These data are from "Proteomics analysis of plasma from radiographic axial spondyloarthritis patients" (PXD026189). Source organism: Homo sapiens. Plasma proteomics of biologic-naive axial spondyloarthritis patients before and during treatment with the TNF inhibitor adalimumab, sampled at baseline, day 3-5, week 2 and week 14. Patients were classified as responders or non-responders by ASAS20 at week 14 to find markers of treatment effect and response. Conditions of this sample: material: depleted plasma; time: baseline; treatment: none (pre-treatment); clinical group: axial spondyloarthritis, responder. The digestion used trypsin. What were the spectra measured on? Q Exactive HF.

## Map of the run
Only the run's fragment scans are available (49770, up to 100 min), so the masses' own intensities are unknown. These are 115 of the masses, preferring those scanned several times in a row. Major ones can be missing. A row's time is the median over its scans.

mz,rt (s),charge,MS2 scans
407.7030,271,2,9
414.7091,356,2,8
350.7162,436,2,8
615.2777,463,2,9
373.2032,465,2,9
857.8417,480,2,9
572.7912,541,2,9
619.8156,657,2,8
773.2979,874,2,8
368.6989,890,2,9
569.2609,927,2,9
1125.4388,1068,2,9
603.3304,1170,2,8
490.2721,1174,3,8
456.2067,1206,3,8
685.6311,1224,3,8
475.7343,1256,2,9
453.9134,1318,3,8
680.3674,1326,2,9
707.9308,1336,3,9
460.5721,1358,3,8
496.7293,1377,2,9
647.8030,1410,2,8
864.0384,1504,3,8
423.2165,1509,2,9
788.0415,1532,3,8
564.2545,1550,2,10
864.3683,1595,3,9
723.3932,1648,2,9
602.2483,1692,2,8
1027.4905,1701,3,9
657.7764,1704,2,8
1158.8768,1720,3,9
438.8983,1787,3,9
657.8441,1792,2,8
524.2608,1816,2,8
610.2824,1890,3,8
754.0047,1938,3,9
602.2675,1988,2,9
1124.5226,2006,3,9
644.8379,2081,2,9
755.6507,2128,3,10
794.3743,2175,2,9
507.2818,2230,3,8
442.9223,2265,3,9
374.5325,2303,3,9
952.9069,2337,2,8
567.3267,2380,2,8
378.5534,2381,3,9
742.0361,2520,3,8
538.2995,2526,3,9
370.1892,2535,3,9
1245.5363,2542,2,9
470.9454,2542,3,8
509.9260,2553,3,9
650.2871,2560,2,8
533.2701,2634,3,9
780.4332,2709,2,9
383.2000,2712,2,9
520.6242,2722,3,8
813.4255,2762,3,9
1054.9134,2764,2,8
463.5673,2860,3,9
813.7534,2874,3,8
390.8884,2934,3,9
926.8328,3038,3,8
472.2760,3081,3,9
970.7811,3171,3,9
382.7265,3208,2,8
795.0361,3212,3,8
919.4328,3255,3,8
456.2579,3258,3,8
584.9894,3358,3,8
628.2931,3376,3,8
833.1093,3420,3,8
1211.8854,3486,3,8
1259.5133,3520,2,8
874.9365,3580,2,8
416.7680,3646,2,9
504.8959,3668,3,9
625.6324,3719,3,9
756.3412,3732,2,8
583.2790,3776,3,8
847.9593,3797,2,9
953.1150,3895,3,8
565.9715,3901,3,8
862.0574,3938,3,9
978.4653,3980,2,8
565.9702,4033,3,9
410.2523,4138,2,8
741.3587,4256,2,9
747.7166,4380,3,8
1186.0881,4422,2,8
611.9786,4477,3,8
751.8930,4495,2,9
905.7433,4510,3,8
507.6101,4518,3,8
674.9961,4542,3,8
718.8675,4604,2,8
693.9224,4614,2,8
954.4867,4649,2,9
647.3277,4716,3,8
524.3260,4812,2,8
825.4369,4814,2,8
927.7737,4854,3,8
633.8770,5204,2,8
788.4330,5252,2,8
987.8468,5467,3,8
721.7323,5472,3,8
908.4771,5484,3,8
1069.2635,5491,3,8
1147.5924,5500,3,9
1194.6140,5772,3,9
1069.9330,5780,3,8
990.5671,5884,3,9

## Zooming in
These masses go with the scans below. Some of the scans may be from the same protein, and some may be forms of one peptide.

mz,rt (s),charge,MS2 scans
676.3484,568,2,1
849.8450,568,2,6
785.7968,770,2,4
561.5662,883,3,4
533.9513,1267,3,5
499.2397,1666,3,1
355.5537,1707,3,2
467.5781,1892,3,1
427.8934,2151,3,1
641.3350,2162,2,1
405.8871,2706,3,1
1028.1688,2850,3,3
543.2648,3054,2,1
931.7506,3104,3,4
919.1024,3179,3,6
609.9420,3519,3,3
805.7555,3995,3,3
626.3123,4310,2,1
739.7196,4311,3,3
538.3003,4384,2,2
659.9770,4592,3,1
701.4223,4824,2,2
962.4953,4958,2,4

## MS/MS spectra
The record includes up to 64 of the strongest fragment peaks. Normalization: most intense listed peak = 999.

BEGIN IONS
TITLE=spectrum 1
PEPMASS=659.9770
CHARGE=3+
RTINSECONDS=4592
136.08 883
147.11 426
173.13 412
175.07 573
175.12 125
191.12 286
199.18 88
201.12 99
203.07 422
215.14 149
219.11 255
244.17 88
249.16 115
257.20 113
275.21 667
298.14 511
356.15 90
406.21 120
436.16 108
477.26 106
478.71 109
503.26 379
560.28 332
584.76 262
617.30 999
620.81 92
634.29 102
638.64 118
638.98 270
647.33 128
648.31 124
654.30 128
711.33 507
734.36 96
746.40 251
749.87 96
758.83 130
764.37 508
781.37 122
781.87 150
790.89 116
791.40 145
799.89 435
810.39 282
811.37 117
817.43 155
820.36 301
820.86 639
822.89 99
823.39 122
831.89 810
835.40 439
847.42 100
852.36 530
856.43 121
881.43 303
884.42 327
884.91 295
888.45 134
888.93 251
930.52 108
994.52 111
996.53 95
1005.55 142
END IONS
Proposed sequence: DSITTWEILAVSM[Oxidation]SDKK, carrying a potassium ion in place of a proton (+37.956 Da) at an undetermined site
Confidence: probable, 90%
Peak labels: 147.11 = y1; 275.21 = y2; 477.26 = y4; 711.33 = y6; 810.39 = y7; 881.43 = y8; 994.52 = y9; 781.37 = y13^2; 831.89 = y14^2; 203.07 = b2; 257.20 = y2-H2O; 647.33 = y6-CH4SO; 746.40 = y7-CH4SO; 817.43 = y8-CH4SO; 930.52 = y9-CH4SO; 799.89 = y14-CH4SO^2; 822.89 = y14-H2O^2; 298.14 = b3-H2O; 175.07 = a2; 638.64 = precursor-CH4SO^3; 654.30 = precursor-NH3^3; 781.87 = y13^2+i

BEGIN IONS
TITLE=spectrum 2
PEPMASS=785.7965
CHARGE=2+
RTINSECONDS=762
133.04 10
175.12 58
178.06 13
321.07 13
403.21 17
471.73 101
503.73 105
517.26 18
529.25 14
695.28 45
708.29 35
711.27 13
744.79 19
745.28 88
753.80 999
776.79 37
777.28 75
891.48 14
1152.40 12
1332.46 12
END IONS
Proposed sequence: C[Carbamidomethyl]C[Carbamidomethyl]EDGM[Oxidation]RENPMR
Confidence: probable, 90%
Peak labels: 175.12 = y1; 403.21 = y3; 517.26 = y4; 503.73 = y8^2; 321.07 = b2; 471.73 = y8-CH4SO^2; 133.04 = a1; 753.80 = precursor-CH4SO^2; 776.79 = precursor-H2O^2; 777.28 = precursor-NH3^2

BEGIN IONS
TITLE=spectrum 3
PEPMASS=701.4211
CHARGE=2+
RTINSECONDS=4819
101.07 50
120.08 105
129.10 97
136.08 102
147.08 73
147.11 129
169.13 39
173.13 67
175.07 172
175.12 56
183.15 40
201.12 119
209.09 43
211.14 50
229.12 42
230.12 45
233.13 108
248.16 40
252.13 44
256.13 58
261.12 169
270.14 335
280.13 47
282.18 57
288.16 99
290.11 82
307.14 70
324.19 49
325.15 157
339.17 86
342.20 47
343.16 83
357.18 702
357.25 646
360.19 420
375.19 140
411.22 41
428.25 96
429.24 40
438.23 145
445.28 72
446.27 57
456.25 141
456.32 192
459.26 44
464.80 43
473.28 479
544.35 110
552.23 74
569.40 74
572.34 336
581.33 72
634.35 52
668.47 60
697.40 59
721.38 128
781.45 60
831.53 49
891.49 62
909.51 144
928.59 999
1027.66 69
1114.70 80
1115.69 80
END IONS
Proposed sequence: SSLSVPYVIVPLK
Confidence: secure, 99%
Peak labels: 147.11 = y1; 357.25 = y3; 456.32 = y4; 569.40 = y5; 668.47 = y6; 831.53 = y7; 928.59 = y8; 464.80 = y8^2; 1027.66 = y9; 175.07 = b2; 288.16 = b3; 375.19 = b4; 129.10 = y1-H2O; 270.14 = b3-H2O; 357.18 = b4-H2O; 456.25 = b5-H2O; 147.08 = a2; 173.13 = int. SL-CO; 183.15 = int. PL-CO; 201.12 = int. SL; 211.14 = int. PL; 233.13 = int. PY-CO; 261.12 = int. PY; 360.19 = int. VPY; 459.26 = int. VPYV; 473.28 = int. PYVI; 572.34 = int. PYVIV; 136.08 = immonium Y

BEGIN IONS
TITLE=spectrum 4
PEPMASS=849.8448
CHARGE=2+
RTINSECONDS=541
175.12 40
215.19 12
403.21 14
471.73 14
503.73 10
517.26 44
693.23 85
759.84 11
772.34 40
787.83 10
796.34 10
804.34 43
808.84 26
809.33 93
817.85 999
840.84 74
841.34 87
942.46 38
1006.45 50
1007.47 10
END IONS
Relative to scan 2, this peptide measures about 128.10 Da heavier. Recurring here: scan 2's y1, y3, y4 and y8^2.
Proposed sequence: KC[Carbamidomethyl]C[Carbamidomethyl]EDGM[Oxidation]RENPMR
Confidence: probable, 90%
Peak labels: 175.12 = y1; 403.21 = y3; 517.26 = y4; 1006.45 = y8; 503.73 = y8^2; 693.23 = b5; 942.46 = y8-CH4SO; 471.73 = y8-CH4SO^2; 817.85 = precursor-CH4SO^2; 840.84 = precursor-H2O^2; 841.34 = precursor-NH3^2

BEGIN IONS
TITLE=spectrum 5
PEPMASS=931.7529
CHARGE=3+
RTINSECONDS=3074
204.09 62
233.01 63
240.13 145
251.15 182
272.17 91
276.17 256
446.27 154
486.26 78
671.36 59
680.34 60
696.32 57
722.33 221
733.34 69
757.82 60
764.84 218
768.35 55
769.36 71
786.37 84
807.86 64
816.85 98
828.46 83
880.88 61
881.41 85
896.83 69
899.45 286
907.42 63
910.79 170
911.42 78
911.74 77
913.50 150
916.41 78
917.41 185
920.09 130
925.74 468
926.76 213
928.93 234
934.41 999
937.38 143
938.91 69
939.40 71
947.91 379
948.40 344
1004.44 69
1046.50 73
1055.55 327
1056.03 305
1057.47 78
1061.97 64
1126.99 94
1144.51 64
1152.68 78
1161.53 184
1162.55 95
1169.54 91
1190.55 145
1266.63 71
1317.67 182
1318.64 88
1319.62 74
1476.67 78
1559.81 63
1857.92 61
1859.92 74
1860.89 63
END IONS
Proposed sequence: EGVQKEDIPPADLSDQVPDTESETR with a potassium ion in place of a proton (+37.956 Da) (unlocalised)
Confidence: uncertain, 40%
Other candidates: none of these (uncertain, 60%)
Peak labels: 276.17 = y2; 722.33 = y6; 934.41 = y8; 1161.53 = y10; 1476.67 = y13; 947.91 = y17^2; 1004.44 = y18^2; 1061.97 = y19^2; 1190.55 = y21^2; 786.37 = b7; 899.45 = b8; 816.85 = b15^2; 880.88 = b16^2; 916.41 = y8-H2O; 1144.51 = y10-NH3; 938.91 = y17-H2O^2; 939.40 = y17-NH3^2; 768.35 = b7-H2O; 807.86 = b15-H2O^2; 925.74 = precursor-H2O^3; 486.26 = int. KEDI

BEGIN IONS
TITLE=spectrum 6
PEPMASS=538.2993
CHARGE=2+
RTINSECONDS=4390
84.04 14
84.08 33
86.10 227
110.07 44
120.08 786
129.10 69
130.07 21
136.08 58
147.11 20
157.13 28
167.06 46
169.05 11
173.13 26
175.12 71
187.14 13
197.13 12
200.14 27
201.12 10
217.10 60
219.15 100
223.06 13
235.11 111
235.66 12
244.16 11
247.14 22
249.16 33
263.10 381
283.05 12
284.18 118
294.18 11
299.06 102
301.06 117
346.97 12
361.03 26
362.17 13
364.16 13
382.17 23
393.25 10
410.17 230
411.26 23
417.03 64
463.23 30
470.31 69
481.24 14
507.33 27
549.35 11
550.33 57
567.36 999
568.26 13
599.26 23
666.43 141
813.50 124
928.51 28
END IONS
Proposed sequence: FDFVPPVVR
Confidence: secure, 99%
Peak labels: 175.12 = y1; 470.31 = y4; 235.66 = y4^2; 567.36 = y5; 284.18 = y5^2; 666.43 = y6; 813.50 = y7; 263.10 = b2; 410.17 = b3; 550.33 = y5-NH3; 235.11 = a2; 382.17 = a3; 197.13 = int. VP; 219.15 = int. FV-CO; 247.14 = int. FV; 294.18 = int. VPP; 362.17 = int. DFV; 393.25 = int. VPPV; 120.08 = immonium F

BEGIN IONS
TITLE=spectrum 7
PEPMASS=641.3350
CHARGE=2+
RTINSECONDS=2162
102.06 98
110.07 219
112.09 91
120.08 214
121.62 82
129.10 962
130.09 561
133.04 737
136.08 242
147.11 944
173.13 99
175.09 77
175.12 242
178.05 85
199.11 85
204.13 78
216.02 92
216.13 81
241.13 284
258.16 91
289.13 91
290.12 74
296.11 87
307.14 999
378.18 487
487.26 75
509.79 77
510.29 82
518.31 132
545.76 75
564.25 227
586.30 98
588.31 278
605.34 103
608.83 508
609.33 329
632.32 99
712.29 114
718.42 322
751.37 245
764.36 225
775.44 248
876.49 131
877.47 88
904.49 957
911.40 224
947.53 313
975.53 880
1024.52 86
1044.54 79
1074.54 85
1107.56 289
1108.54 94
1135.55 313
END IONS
Proposed sequence: TRFISLGEAC[Carbamidomethyl]K
Confidence: secure, 99%
Peak labels: 147.11 = y1; 307.14 = y2; 378.18 = y3; 564.25 = y5; 764.36 = y7; 1024.52 = y9; 258.16 = b2; 518.31 = b4; 605.34 = b5; 718.42 = b6; 775.44 = b7; 904.49 = b8; 975.53 = b9; 1135.55 = b10; 129.10 = y1-H2O; 130.09 = y1-NH3; 289.13 = y2-H2O; 290.12 = y2-NH3; 241.13 = b2-NH3; 588.31 = b5-NH3; 876.49 = a8; 947.53 = a9; 1107.56 = a10; 632.32 = precursor-H2O^2; 102.06 = immonium E; 112.09 = immonium R-NH3; 120.08 = immonium F; 133.04 = immonium C(cam)

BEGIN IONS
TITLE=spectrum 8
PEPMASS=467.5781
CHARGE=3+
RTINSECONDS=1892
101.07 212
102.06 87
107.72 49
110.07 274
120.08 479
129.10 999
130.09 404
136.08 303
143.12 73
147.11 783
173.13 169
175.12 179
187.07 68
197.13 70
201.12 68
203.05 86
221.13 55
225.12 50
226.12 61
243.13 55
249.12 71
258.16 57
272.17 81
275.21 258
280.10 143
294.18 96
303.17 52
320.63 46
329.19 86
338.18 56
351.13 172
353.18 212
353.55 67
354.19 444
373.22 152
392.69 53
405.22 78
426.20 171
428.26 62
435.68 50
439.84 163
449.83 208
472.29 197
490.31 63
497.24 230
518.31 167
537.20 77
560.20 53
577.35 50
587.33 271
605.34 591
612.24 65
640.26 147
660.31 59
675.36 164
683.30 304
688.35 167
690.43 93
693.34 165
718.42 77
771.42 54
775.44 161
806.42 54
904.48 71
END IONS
Compared with scan 7, the neutral mass is about 119.06 Da heavier. The peaks in common include that scan's b2, b4, b5, b6, b7, b8 and y1. Moved by the same mass: that scan's y2 to 426.20 (y3 here), y3 to 497.24 (y4 here), y5 to 683.30 (y6 here).
Proposed sequence: TRFISLGEAC[Trioxidation]KK
Confidence: probable, 90%
Peak labels: 147.11 = y1; 275.21 = y2; 426.20 = y3; 497.24 = y4; 249.12 = y4^2; 683.30 = y6; 258.16 = b2; 405.22 = b3; 518.31 = b4; 605.34 = b5; 303.17 = b5^2; 718.42 = b6; 775.44 = b7; 904.48 = b8; 129.10 = y1-H2O; 130.09 = y1-NH3; 587.33 = b5-H2O; 490.31 = a4; 690.43 = a6; 351.13 = int. AC[Trioxidation]K; 102.06 = immonium E; 120.08 = immonium F

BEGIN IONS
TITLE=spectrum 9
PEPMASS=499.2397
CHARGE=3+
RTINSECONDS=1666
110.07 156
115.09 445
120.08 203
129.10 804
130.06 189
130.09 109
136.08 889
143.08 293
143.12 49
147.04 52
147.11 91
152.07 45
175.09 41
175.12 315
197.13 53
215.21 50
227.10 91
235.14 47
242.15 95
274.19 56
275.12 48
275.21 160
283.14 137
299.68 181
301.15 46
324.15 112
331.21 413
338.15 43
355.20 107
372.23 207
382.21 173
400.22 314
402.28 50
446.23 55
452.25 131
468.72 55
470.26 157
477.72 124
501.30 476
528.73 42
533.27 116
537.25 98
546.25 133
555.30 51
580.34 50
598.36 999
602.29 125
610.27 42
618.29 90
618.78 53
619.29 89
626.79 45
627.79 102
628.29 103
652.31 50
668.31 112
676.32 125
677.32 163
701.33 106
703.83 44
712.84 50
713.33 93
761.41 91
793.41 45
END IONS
Proposed sequence: not identified

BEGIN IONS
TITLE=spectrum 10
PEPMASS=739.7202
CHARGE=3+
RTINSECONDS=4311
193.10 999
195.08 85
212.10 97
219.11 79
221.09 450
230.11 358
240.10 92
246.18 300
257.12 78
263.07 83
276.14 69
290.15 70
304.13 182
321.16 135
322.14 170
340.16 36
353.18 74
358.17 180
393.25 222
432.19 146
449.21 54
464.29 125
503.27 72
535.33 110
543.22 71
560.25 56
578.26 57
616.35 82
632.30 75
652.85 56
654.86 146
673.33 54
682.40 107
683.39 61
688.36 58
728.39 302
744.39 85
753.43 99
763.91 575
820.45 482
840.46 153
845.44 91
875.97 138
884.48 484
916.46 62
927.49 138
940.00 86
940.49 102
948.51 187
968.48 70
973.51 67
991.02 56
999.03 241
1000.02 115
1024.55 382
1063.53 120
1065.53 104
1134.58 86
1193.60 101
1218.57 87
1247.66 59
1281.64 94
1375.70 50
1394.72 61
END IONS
Proposed sequence: GYTQQLAFRQPSSAFAAFVK
Confidence: secure, 99%
Peak labels: 246.18 = y2; 393.25 = y3; 464.29 = y4; 535.33 = y5; 682.40 = y6; 753.43 = y7; 840.46 = y8; 927.49 = y9; 1024.55 = y10; 654.86 = y12^2; 728.39 = y13^2; 763.91 = y14^2; 820.45 = y15^2; 884.48 = y16^2; 948.51 = y17^2; 999.03 = y18^2; 221.09 = b2; 322.14 = b3; 578.26 = b5; 1065.53 = b9; 1193.60 = b10; 875.97 = y16-NH3^2; 940.00 = y17-NH3^2; 304.13 = b3-H2O; 432.19 = b4-H2O; 560.25 = b5-H2O; 673.33 = b6-H2O; 193.10 = a2; 212.10 = int. TQ-H2O; 219.11 = int. AF; 230.11 = int. TQ; 257.12 = int. QQ; 290.15 = int. AFA; 340.16 = int. TQQ-H2O; 358.17 = int. TQQ; 503.27 = int. AFRQ

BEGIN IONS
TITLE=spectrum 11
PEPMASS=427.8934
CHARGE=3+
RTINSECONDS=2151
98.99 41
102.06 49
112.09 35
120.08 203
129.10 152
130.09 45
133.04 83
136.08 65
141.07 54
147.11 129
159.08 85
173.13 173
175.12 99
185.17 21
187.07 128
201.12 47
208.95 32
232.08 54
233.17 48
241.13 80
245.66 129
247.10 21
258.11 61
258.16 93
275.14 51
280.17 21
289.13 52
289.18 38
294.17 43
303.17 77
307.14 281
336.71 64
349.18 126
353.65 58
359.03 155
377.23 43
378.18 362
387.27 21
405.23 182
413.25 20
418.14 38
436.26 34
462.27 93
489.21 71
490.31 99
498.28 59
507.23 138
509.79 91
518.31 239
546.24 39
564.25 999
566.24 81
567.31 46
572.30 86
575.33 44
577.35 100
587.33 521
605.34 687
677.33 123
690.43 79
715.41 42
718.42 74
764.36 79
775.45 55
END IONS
The same neutral mass as scan 7, at another charge and at about the same time. Shared peaks include scan 7's b5, b6, b7, y1, y2, y3, y5 and y7.
Proposed sequence: TRFISLGEAC[Carbamidomethyl]K
Confidence: secure, 99%
Peak labels: 147.11 = y1; 307.14 = y2; 378.18 = y3; 507.23 = y4; 564.25 = y5; 677.33 = y6; 764.36 = y7; 258.16 = b2; 405.23 = b3; 518.31 = b4; 605.34 = b5; 303.17 = b5^2; 718.42 = b6; 775.45 = b7; 129.10 = y1-H2O; 130.09 = y1-NH3; 289.13 = y2-H2O; 489.21 = y4-H2O; 546.24 = y5-H2O; 241.13 = b2-NH3; 587.33 = b5-H2O; 294.17 = b5-H2O^2; 377.23 = a3; 490.31 = a4; 577.35 = a5; 690.43 = a6; 159.08 = int. GE-CO; 173.13 = int. IS-CO; 187.07 = int. GE; 201.12 = int. IS; 232.08 = int. AC[Carbamidomethyl]; 258.11 = int. GEA; 418.14 = int. GEAC[Carbamidomethyl]; 102.06 = immonium E; 112.09 = immonium R-NH3; 120.08 = immonium F; 133.04 = immonium C(cam)

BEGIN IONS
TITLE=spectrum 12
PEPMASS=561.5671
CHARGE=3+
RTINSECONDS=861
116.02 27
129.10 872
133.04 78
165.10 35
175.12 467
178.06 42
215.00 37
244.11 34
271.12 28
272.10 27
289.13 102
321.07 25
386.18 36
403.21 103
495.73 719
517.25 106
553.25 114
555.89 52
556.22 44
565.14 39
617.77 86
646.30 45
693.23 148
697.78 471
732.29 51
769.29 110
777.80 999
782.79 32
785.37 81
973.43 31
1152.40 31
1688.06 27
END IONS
Compared with scan 4, this peptide measures about 16.00 Da lighter. Shared peaks include that scan's b5, y1, y3 and y4. Moved by the same mass, divided by the ion's charge: that scan's y8^2 to 495.73.
Proposed sequence: KC[Carbamidomethyl]C[Carbamidomethyl]EDGMRENPMR
Confidence: secure, 99%
Peak labels: 175.12 = y1; 403.21 = y3; 517.25 = y4; 646.30 = y5; 495.73 = y8^2; 553.25 = y9^2; 617.77 = y10^2; 697.78 = y11^2; 777.80 = y12^2; 289.13 = b2; 693.23 = b5; 386.18 = y3-NH3; 785.37 = y6-NH3; 973.43 = y8-NH3; 769.29 = y12-NH3^2; 271.12 = b2-H2O; 272.10 = b2-NH3; 555.89 = precursor-NH3^3; 321.07 = int. C[Carbamidomethyl]C[Carbamidomethyl]; 565.14 = int. C[Carbamidomethyl]C[Carbamidomethyl]ED; 133.04 = immonium C(cam)

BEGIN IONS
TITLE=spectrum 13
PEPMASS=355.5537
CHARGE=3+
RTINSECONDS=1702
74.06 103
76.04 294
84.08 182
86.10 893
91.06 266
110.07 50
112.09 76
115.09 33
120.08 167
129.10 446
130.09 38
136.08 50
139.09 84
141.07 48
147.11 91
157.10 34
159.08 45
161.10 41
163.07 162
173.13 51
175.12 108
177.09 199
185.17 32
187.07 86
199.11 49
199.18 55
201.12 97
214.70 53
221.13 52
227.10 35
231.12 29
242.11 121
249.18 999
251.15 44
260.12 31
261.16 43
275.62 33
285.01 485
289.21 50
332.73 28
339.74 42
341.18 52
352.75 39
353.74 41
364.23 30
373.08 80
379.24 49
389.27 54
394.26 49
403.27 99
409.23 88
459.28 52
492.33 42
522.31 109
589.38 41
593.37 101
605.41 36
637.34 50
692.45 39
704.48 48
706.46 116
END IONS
Proposed sequence: LKHLIVTPSG
Confidence: secure, 99%
Peak labels: 76.04 = y1; 163.07 = y2; 260.12 = y3; 379.24 = b3; 492.33 = b4; 605.41 = b5; 704.48 = b6; 352.75 = b6^2; 403.27 = b7^2; 242.11 = y3-H2O; 394.26 = b7-H2O^2; 364.23 = int. HLI; 74.06 = immonium T; 84.08 = immonium K-NH3; 86.10 = immonium L/I; 110.07 = immonium H

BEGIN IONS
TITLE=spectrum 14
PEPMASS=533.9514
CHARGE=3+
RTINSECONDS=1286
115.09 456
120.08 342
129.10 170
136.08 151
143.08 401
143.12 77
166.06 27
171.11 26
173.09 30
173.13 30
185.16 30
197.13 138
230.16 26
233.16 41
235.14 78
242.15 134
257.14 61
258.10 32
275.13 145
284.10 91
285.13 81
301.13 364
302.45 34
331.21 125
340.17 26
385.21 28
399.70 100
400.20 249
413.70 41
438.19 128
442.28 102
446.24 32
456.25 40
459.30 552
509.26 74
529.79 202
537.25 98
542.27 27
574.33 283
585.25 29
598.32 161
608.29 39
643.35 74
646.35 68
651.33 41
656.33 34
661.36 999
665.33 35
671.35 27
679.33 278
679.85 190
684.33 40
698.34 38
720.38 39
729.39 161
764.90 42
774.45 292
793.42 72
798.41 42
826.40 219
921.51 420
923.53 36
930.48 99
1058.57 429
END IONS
Proposed sequence: AAVYHHFISDGVRK
Confidence: secure, 99%
Peak labels: 459.30 = y4; 230.16 = y4^2; 574.33 = y5; 661.36 = y6; 774.45 = y7; 921.51 = y8; 1058.57 = y9; 529.79 = y9^2; 598.32 = y10^2; 679.85 = y11^2; 729.39 = y12^2; 764.90 = y13^2; 143.08 = b2; 242.15 = b3; 542.27 = b5; 679.33 = b6; 340.17 = b6^2; 826.40 = b7; 413.70 = b7^2; 129.10 = y1-H2O; 442.28 = y4-NH3; 643.35 = y6-H2O; 720.38 = y12-H2O^2; 115.09 = a2; 651.33 = a6; 798.41 = a7; 143.12 = int. AV-CO; 171.11 = int. AV; 257.14 = int. HF-CO; 275.13 = int. HH; 285.13 = int. HF; 301.13 = int. YH; 400.20 = int. VYH; 438.19 = int. YHH; 537.25 = int. VYHH; 585.25 = int. YHHF; 120.08 = immonium F; 136.08 = immonium Y

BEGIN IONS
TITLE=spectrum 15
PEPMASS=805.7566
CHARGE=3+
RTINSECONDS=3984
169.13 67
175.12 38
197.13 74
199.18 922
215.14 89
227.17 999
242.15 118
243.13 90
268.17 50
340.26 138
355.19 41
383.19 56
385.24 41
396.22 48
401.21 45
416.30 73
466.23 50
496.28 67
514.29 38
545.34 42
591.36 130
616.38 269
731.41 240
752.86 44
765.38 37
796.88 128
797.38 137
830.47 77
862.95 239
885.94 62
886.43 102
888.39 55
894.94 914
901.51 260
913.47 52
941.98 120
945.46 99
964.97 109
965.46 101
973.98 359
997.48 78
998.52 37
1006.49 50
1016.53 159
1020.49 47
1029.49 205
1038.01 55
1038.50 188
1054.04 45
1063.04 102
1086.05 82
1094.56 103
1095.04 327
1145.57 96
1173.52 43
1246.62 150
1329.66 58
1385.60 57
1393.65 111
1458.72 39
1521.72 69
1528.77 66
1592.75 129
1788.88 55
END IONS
Proposed sequence: ILLQGTPVAQM[Oxidation]TEDAVDAERLK picked at isotope +1
Confidence: uncertain, 55%
Other candidates: ILLQ[Deamidated]GTPVAQM[Oxidation]TEDAVDAERLK (outside chance, 35%)
Deamidation and a 13C precursor both add about 1 Da.
Peak labels, taking the likeliest candidate: 416.30 = y3; 545.34 = y4; 616.38 = y5; 731.41 = y6; 830.47 = y7; 901.51 = y8; 1016.53 = y9; 1145.57 = y10; 1246.62 = y11; 1393.65 = y12; 1521.72 = y13; 1592.75 = y14; 796.88 = y14^2; 1788.88 = y16; 894.94 = y16^2; 945.46 = y17^2; 973.98 = y18^2; 1038.01 = y19^2; 1094.56 = y20^2; 227.17 = b2; 340.26 = b3; 998.52 = y9-H2O; 1329.66 = y12-CH4SO; 752.86 = y13-NH3^2; 862.95 = y16-CH4SO^2; 885.94 = y16-H2O^2; 886.43 = y16-NH3^2; 913.47 = y17-CH4SO^2; 941.98 = y18-CH4SO^2; 964.97 = y18-H2O^2; 965.46 = y18-NH3^2; 1029.49 = y19-NH3^2; 1086.05 = y20-NH3^2; 199.18 = a2; 169.13 = int. PV-CO; 197.13 = int. PV; 242.15 = int. LQ; 268.17 = int. PVA; 355.19 = int. GTPV; 396.22 = int. PVAQ; 797.38 = y14^2+i; 1038.50 = y19^2+i

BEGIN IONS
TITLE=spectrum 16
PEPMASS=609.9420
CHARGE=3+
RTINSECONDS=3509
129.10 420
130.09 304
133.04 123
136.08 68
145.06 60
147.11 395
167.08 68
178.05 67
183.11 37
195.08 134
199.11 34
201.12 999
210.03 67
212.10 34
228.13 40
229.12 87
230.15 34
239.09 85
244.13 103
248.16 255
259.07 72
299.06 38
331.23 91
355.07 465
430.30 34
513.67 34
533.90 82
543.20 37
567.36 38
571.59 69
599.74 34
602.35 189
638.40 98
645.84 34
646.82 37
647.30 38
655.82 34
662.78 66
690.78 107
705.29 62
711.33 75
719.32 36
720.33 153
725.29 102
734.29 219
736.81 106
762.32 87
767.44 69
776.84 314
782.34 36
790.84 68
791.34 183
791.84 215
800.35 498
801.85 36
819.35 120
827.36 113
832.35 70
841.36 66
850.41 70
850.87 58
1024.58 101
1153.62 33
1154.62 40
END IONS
Proposed sequence: DIC[Carbamidomethyl]EEQVNSLPGSITK and a calcium ion in place of two protons (+37.947 Da), position not fixed by the fragments
Confidence: uncertain, 40%
Other candidates: none of these (uncertain, 60%)
Peak labels: 147.11 = y1; 248.16 = y2; 602.35 = y6; 655.82 = y12^2; 800.35 = y14^2; 533.90 = y14^3; 229.12 = b2; 129.10 = y1-H2O; 130.09 = y1-NH3; 230.15 = y2-H2O; 647.30 = y12-NH3^2; 711.33 = y13-H2O^2; 791.34 = y14-H2O^2; 791.84 = y14-NH3^2; 201.12 = a2; 145.06 = int. GS; 228.13 = int. QV; 133.04 = immonium C(cam)

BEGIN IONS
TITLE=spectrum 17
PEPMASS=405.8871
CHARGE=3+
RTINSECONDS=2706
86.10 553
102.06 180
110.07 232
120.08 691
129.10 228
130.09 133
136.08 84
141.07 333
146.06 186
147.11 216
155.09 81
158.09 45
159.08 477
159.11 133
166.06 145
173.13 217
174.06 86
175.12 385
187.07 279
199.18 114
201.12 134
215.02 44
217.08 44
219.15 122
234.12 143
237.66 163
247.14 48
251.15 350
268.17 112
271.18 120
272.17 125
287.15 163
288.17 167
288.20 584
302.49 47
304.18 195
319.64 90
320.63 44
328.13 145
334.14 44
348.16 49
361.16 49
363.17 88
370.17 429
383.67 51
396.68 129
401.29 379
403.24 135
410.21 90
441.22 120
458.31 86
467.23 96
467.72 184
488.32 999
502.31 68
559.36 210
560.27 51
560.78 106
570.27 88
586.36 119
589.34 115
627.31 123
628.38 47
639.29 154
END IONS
Proposed sequence: IHW[Trp->Kynurenin]ESASLLR
Confidence: probable, 90%
Peak labels: 175.12 = y1; 288.20 = y2; 401.29 = y3; 488.32 = y4; 559.36 = y5; 251.15 = b2; 441.22 = b3; 570.27 = b4; 158.09 = y1-NH3; 271.18 = y2-NH3; 628.38 = y6-H2O; 639.29 = b5-H2O; 86.10 = immonium L/I; 102.06 = immonium E; 110.07 = immonium H

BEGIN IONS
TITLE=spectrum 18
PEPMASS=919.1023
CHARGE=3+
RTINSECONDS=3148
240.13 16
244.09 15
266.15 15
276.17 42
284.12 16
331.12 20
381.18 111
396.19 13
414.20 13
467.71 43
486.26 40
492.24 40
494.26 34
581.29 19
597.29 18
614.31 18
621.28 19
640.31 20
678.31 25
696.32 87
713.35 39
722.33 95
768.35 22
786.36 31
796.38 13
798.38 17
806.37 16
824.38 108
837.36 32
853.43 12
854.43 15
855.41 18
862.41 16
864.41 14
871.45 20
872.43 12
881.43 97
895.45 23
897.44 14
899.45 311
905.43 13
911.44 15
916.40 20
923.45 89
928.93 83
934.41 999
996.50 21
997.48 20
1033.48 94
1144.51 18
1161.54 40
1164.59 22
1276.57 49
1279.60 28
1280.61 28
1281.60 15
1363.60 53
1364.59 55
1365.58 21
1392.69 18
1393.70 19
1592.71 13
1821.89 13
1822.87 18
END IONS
Proposed sequence: EGVQKEDIPPADLSDQVPDTESETR
Confidence: secure, 99%
Peak labels: 276.17 = y2; 492.24 = y4; 621.28 = y5; 722.33 = y6; 837.36 = y7; 934.41 = y8; 467.71 = y8^2; 1033.48 = y9; 1161.54 = y10; 1276.57 = y11; 1363.60 = y12; 928.93 = y17^2; 414.20 = b4; 786.36 = b7; 899.45 = b8; 996.50 = b9; 1164.59 = b11; 1279.60 = b12; 640.31 = b12^2; 1392.69 = b13; 1821.89 = b17; 911.44 = b17^2; 916.40 = y8-H2O; 1144.51 = y10-NH3; 396.19 = b4-H2O; 768.35 = b7-H2O; 881.43 = b8-H2O; 871.45 = a8; 244.09 = int. DQ; 266.15 = int. PPA; 284.12 = int. PAD; 331.12 = int. SDQ; 381.18 = int. PPAD; 486.26 = int. KEDI; 494.26 = int. PPADL; 581.29 = int. PPADLS; 1280.61 = b12+i; 1364.59 = y12+i; 1393.70 = b13+i

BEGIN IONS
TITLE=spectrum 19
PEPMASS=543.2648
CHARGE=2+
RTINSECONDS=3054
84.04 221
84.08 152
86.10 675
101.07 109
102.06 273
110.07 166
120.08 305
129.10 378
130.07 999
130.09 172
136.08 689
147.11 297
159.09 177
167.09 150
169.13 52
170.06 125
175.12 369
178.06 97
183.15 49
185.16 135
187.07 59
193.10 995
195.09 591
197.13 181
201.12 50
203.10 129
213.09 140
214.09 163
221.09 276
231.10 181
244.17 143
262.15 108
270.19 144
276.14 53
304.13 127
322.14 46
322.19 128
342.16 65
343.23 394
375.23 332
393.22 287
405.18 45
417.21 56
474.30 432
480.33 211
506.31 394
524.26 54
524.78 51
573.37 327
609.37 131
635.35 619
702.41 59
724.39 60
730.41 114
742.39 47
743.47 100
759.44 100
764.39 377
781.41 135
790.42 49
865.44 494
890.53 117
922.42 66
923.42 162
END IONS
Proposed sequence: GYTQ[Deamidated]Q[Deamidated]LAFR
Confidence: secure, 99%
Peak labels: 175.12 = y1; 322.19 = y2; 393.22 = y3; 506.31 = y4; 635.35 = y5; 764.39 = y6; 865.44 = y7; 221.09 = b2; 322.14 = b3; 304.13 = b3-H2O; 193.10 = a2; 203.10 = int. TQ[Deamidated]-CO; 213.09 = int. TQ[Deamidated]-H2O; 231.10 = int. TQ[Deamidated]; 86.10 = immonium L/I; 120.08 = immonium F; 136.08 = immonium Y

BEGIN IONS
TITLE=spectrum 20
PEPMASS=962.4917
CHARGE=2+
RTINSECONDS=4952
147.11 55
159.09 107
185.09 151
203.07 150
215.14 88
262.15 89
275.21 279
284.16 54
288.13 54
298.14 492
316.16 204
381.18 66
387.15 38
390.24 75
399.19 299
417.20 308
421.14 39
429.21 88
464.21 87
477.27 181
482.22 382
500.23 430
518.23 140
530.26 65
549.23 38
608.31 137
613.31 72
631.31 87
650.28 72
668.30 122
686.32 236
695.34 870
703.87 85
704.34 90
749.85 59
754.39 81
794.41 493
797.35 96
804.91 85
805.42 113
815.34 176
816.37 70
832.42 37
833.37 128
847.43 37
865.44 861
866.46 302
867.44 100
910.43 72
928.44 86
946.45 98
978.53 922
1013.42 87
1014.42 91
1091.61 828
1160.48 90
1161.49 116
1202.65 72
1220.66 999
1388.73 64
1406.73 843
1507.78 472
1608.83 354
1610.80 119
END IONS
Relative to scan 1, the neutral mass is about 53.94 Da lighter. The peaks in common include scan 1's b2, y1, y2 and y4. Shifted by that mass, divided by the ion's charge: scan 1's y13^2 to 754.39, y14^2 to 804.91.
Proposed sequence: DSITTWEILAVSMSDKK
Confidence: secure, 99%
Peak labels: 147.11 = y1; 275.21 = y2; 390.24 = y3; 477.27 = y4; 608.31 = y5; 695.34 = y6; 794.41 = y7; 865.44 = y8; 978.53 = y9; 1091.61 = y10; 1220.66 = y11; 1406.73 = y12; 703.87 = y12^2; 1507.78 = y13; 754.39 = y13^2; 1608.83 = y14; 804.91 = y14^2; 203.07 = b2; 417.20 = b4; 833.37 = b7; 946.45 = b8; 847.43 = y8-H2O; 1202.65 = y11-H2O; 1388.73 = y12-H2O; 298.14 = b3-H2O; 399.19 = b4-H2O; 500.23 = b5-H2O; 686.32 = b6-H2O; 928.44 = b8-H2O; 215.14 = int. IT; 421.14 = int. SMSD; 429.21 = int. WEI; 530.26 = int. TWEI; 159.09 = immonium W; 805.42 = y14^2+i

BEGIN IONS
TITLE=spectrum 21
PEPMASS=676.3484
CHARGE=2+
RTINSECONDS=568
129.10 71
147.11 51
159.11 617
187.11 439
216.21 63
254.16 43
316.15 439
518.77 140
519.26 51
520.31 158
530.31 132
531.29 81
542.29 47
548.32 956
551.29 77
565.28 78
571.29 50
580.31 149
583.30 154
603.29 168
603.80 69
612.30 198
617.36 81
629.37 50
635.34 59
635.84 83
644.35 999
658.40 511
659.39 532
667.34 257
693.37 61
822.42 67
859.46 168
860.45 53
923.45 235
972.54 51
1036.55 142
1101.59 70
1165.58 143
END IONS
Proposed sequence: SVQ[Deamidated]LTEKRM[Oxidation]DK
Confidence: secure, 99%
Peak labels: 147.11 = y1; 565.28 = y4; 693.37 = y5; 822.42 = y6; 923.45 = y7; 1036.55 = y8; 518.77 = y8^2; 1165.58 = y9; 583.30 = y9^2; 187.11 = b2; 316.15 = b3; 603.29 = b10^2; 129.10 = y1-H2O; 859.46 = y7-CH4SO; 972.54 = y8-CH4SO; 1101.59 = y9-CH4SO; 159.11 = a2; 644.35 = precursor-CH4SO^2; 667.34 = precursor-H2O^2

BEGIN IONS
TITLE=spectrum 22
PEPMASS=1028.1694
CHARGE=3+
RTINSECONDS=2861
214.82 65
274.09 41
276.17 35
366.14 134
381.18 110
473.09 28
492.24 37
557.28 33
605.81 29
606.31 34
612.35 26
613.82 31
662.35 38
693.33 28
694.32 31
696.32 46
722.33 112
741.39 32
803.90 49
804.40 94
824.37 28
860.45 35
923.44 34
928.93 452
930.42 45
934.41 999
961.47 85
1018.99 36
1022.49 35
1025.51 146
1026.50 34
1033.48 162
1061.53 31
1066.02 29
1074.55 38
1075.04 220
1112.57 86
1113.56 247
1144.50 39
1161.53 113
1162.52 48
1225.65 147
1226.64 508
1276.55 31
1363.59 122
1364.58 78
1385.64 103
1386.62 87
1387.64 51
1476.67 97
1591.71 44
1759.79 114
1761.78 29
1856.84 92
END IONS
Relative to scan 18, the neutral mass is about 327.20 Da heavier. Recurring here: scan 18's y4, y6, y8, y9, y10, y11, y12 and y17^2. Moved by the same mass, divided by the ion's charge: that scan's b4 to 741.39 (b7 here), b7 to 1113.56 (b10 here), b8 to 1226.64 (b11 here), b12^2 to 803.90 (b15^2 here), b17^2 to 1075.04 (b20^2 here).
Proposed sequence: LGREGVQ[Deamidated]KEDIPPADLSDQVPDTESETR
Confidence: secure, 98%
Peak labels: 276.17 = y2; 492.24 = y4; 722.33 = y6; 934.41 = y8; 1033.48 = y9; 1161.53 = y10; 1276.55 = y11; 1363.59 = y12; 1476.67 = y13; 1591.71 = y14; 1759.79 = y16; 1856.84 = y17; 928.93 = y17^2; 612.35 = b6; 741.39 = b7; 1113.56 = b10; 557.28 = b10^2; 1226.64 = b11; 613.82 = b11^2; 662.35 = b12^2; 803.90 = b15^2; 860.45 = b16^2; 961.47 = b18^2; 1025.51 = b19^2; 1075.04 = b20^2; 1144.50 = y10-NH3; 1022.49 = precursor-NH3^3; 381.18 = int. PPAD; 804.40 = b15^2+i

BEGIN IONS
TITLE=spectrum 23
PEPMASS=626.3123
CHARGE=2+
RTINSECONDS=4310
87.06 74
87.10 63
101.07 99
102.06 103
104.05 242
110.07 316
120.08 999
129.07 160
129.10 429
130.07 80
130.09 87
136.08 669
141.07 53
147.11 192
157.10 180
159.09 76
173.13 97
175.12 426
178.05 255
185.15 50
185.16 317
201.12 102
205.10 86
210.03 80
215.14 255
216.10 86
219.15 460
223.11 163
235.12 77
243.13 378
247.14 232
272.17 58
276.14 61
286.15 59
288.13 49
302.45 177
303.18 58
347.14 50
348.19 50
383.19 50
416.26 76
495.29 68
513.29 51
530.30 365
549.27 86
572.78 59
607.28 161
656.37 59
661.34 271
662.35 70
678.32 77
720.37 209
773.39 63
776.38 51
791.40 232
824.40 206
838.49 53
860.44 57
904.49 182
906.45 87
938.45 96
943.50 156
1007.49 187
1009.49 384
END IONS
Proposed sequence: LEANYMNLQR
Confidence: secure, 99%
Peak labels: 175.12 = y1; 303.18 = y2; 416.26 = y3; 530.30 = y4; 661.34 = y5; 824.40 = y6; 938.45 = y7; 1009.49 = y8; 243.13 = b2; 286.15 = y2-NH3; 215.14 = a2; 87.06 = immonium N; 101.07 = immonium Q; 102.06 = immonium E; 104.05 = immonium M; 136.08 = immonium Y

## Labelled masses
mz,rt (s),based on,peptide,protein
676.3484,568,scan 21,SVQ[Deamidated]LTEKRM[Oxidation]DK,C3
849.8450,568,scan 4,KC[Carbamidomethyl]C[Carbamidomethyl]EDGM[Oxidation]RENPMR,C3
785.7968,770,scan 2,C[Carbamidomethyl]C[Carbamidomethyl]EDGM[Oxidation]RENPMR,C3
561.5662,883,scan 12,KC[Carbamidomethyl]C[Carbamidomethyl]EDGMRENPMR,C3
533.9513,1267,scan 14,AAVYHHFISDGVRK,C3
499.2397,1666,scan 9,unlabelled,-
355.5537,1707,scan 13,LKHLIVTPSG,C3
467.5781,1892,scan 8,TRFISLGEAC[Trioxidation]KK,C3
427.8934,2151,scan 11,TRFISLGEAC[Carbamidomethyl]K,C3
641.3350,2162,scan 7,TRFISLGEAC[Carbamidomethyl]K,C3
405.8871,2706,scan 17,IHW[Trp->Kynurenin]ESASLLR,C3
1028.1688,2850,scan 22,LGREGVQ[Deamidated]KEDIPPADLSDQVPDTESETR,C3
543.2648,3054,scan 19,GYTQ[Deamidated]Q[Deamidated]LAFR,C3
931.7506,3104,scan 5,EGVQKEDIPPADLSDQVPDTESETR with a potassium ion in place of a proton (+37.956 Da) (unlocalised) (only a guess),"C3, if the peptide is right"
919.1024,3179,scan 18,EGVQKEDIPPADLSDQVPDTESETR,C3
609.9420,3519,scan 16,DIC[Carbamidomethyl]EEQVNSLPGSITK with a calcium ion in place of two protons (+37.947 Da) (unlocalised) (only a guess),"C3, if the peptide is right"
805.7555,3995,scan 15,ILLQGTPVAQM[Oxidation]TEDAVDAERLK picked at isotope +1 (uncertain),C3
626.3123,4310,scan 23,LEANYMNLQR,C3
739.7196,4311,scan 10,GYTQQLAFRQPSSAFAAFVK,C3
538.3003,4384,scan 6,FDFVPPVVR,C3
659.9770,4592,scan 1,DSITTWEILAVSM[Oxidation]SDKK + a potassium ion in place of a proton (+37.956 Da) (site open),C3
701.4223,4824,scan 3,SSLSVPYVIVPLK,C3
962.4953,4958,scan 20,DSITTWEILAVSMSDKK,C3

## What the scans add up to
- Scans 1, 2, 3, 4, 6, 7, 8, 10, 11, 12, 13, 14, 15, 17, 18, 19, 20, 21, 22 and 23: 17 peptides of Complement C3 (C3, P01024). These scans cover residues 672-682, 692-704, 711-722, 797-813, 892-904, 914-927, 952-1009, 1052-1071, 1176-1185, 1246-1254 and 1311-1320 of its 1663 residues. Scans 5 and 16 may belong here too.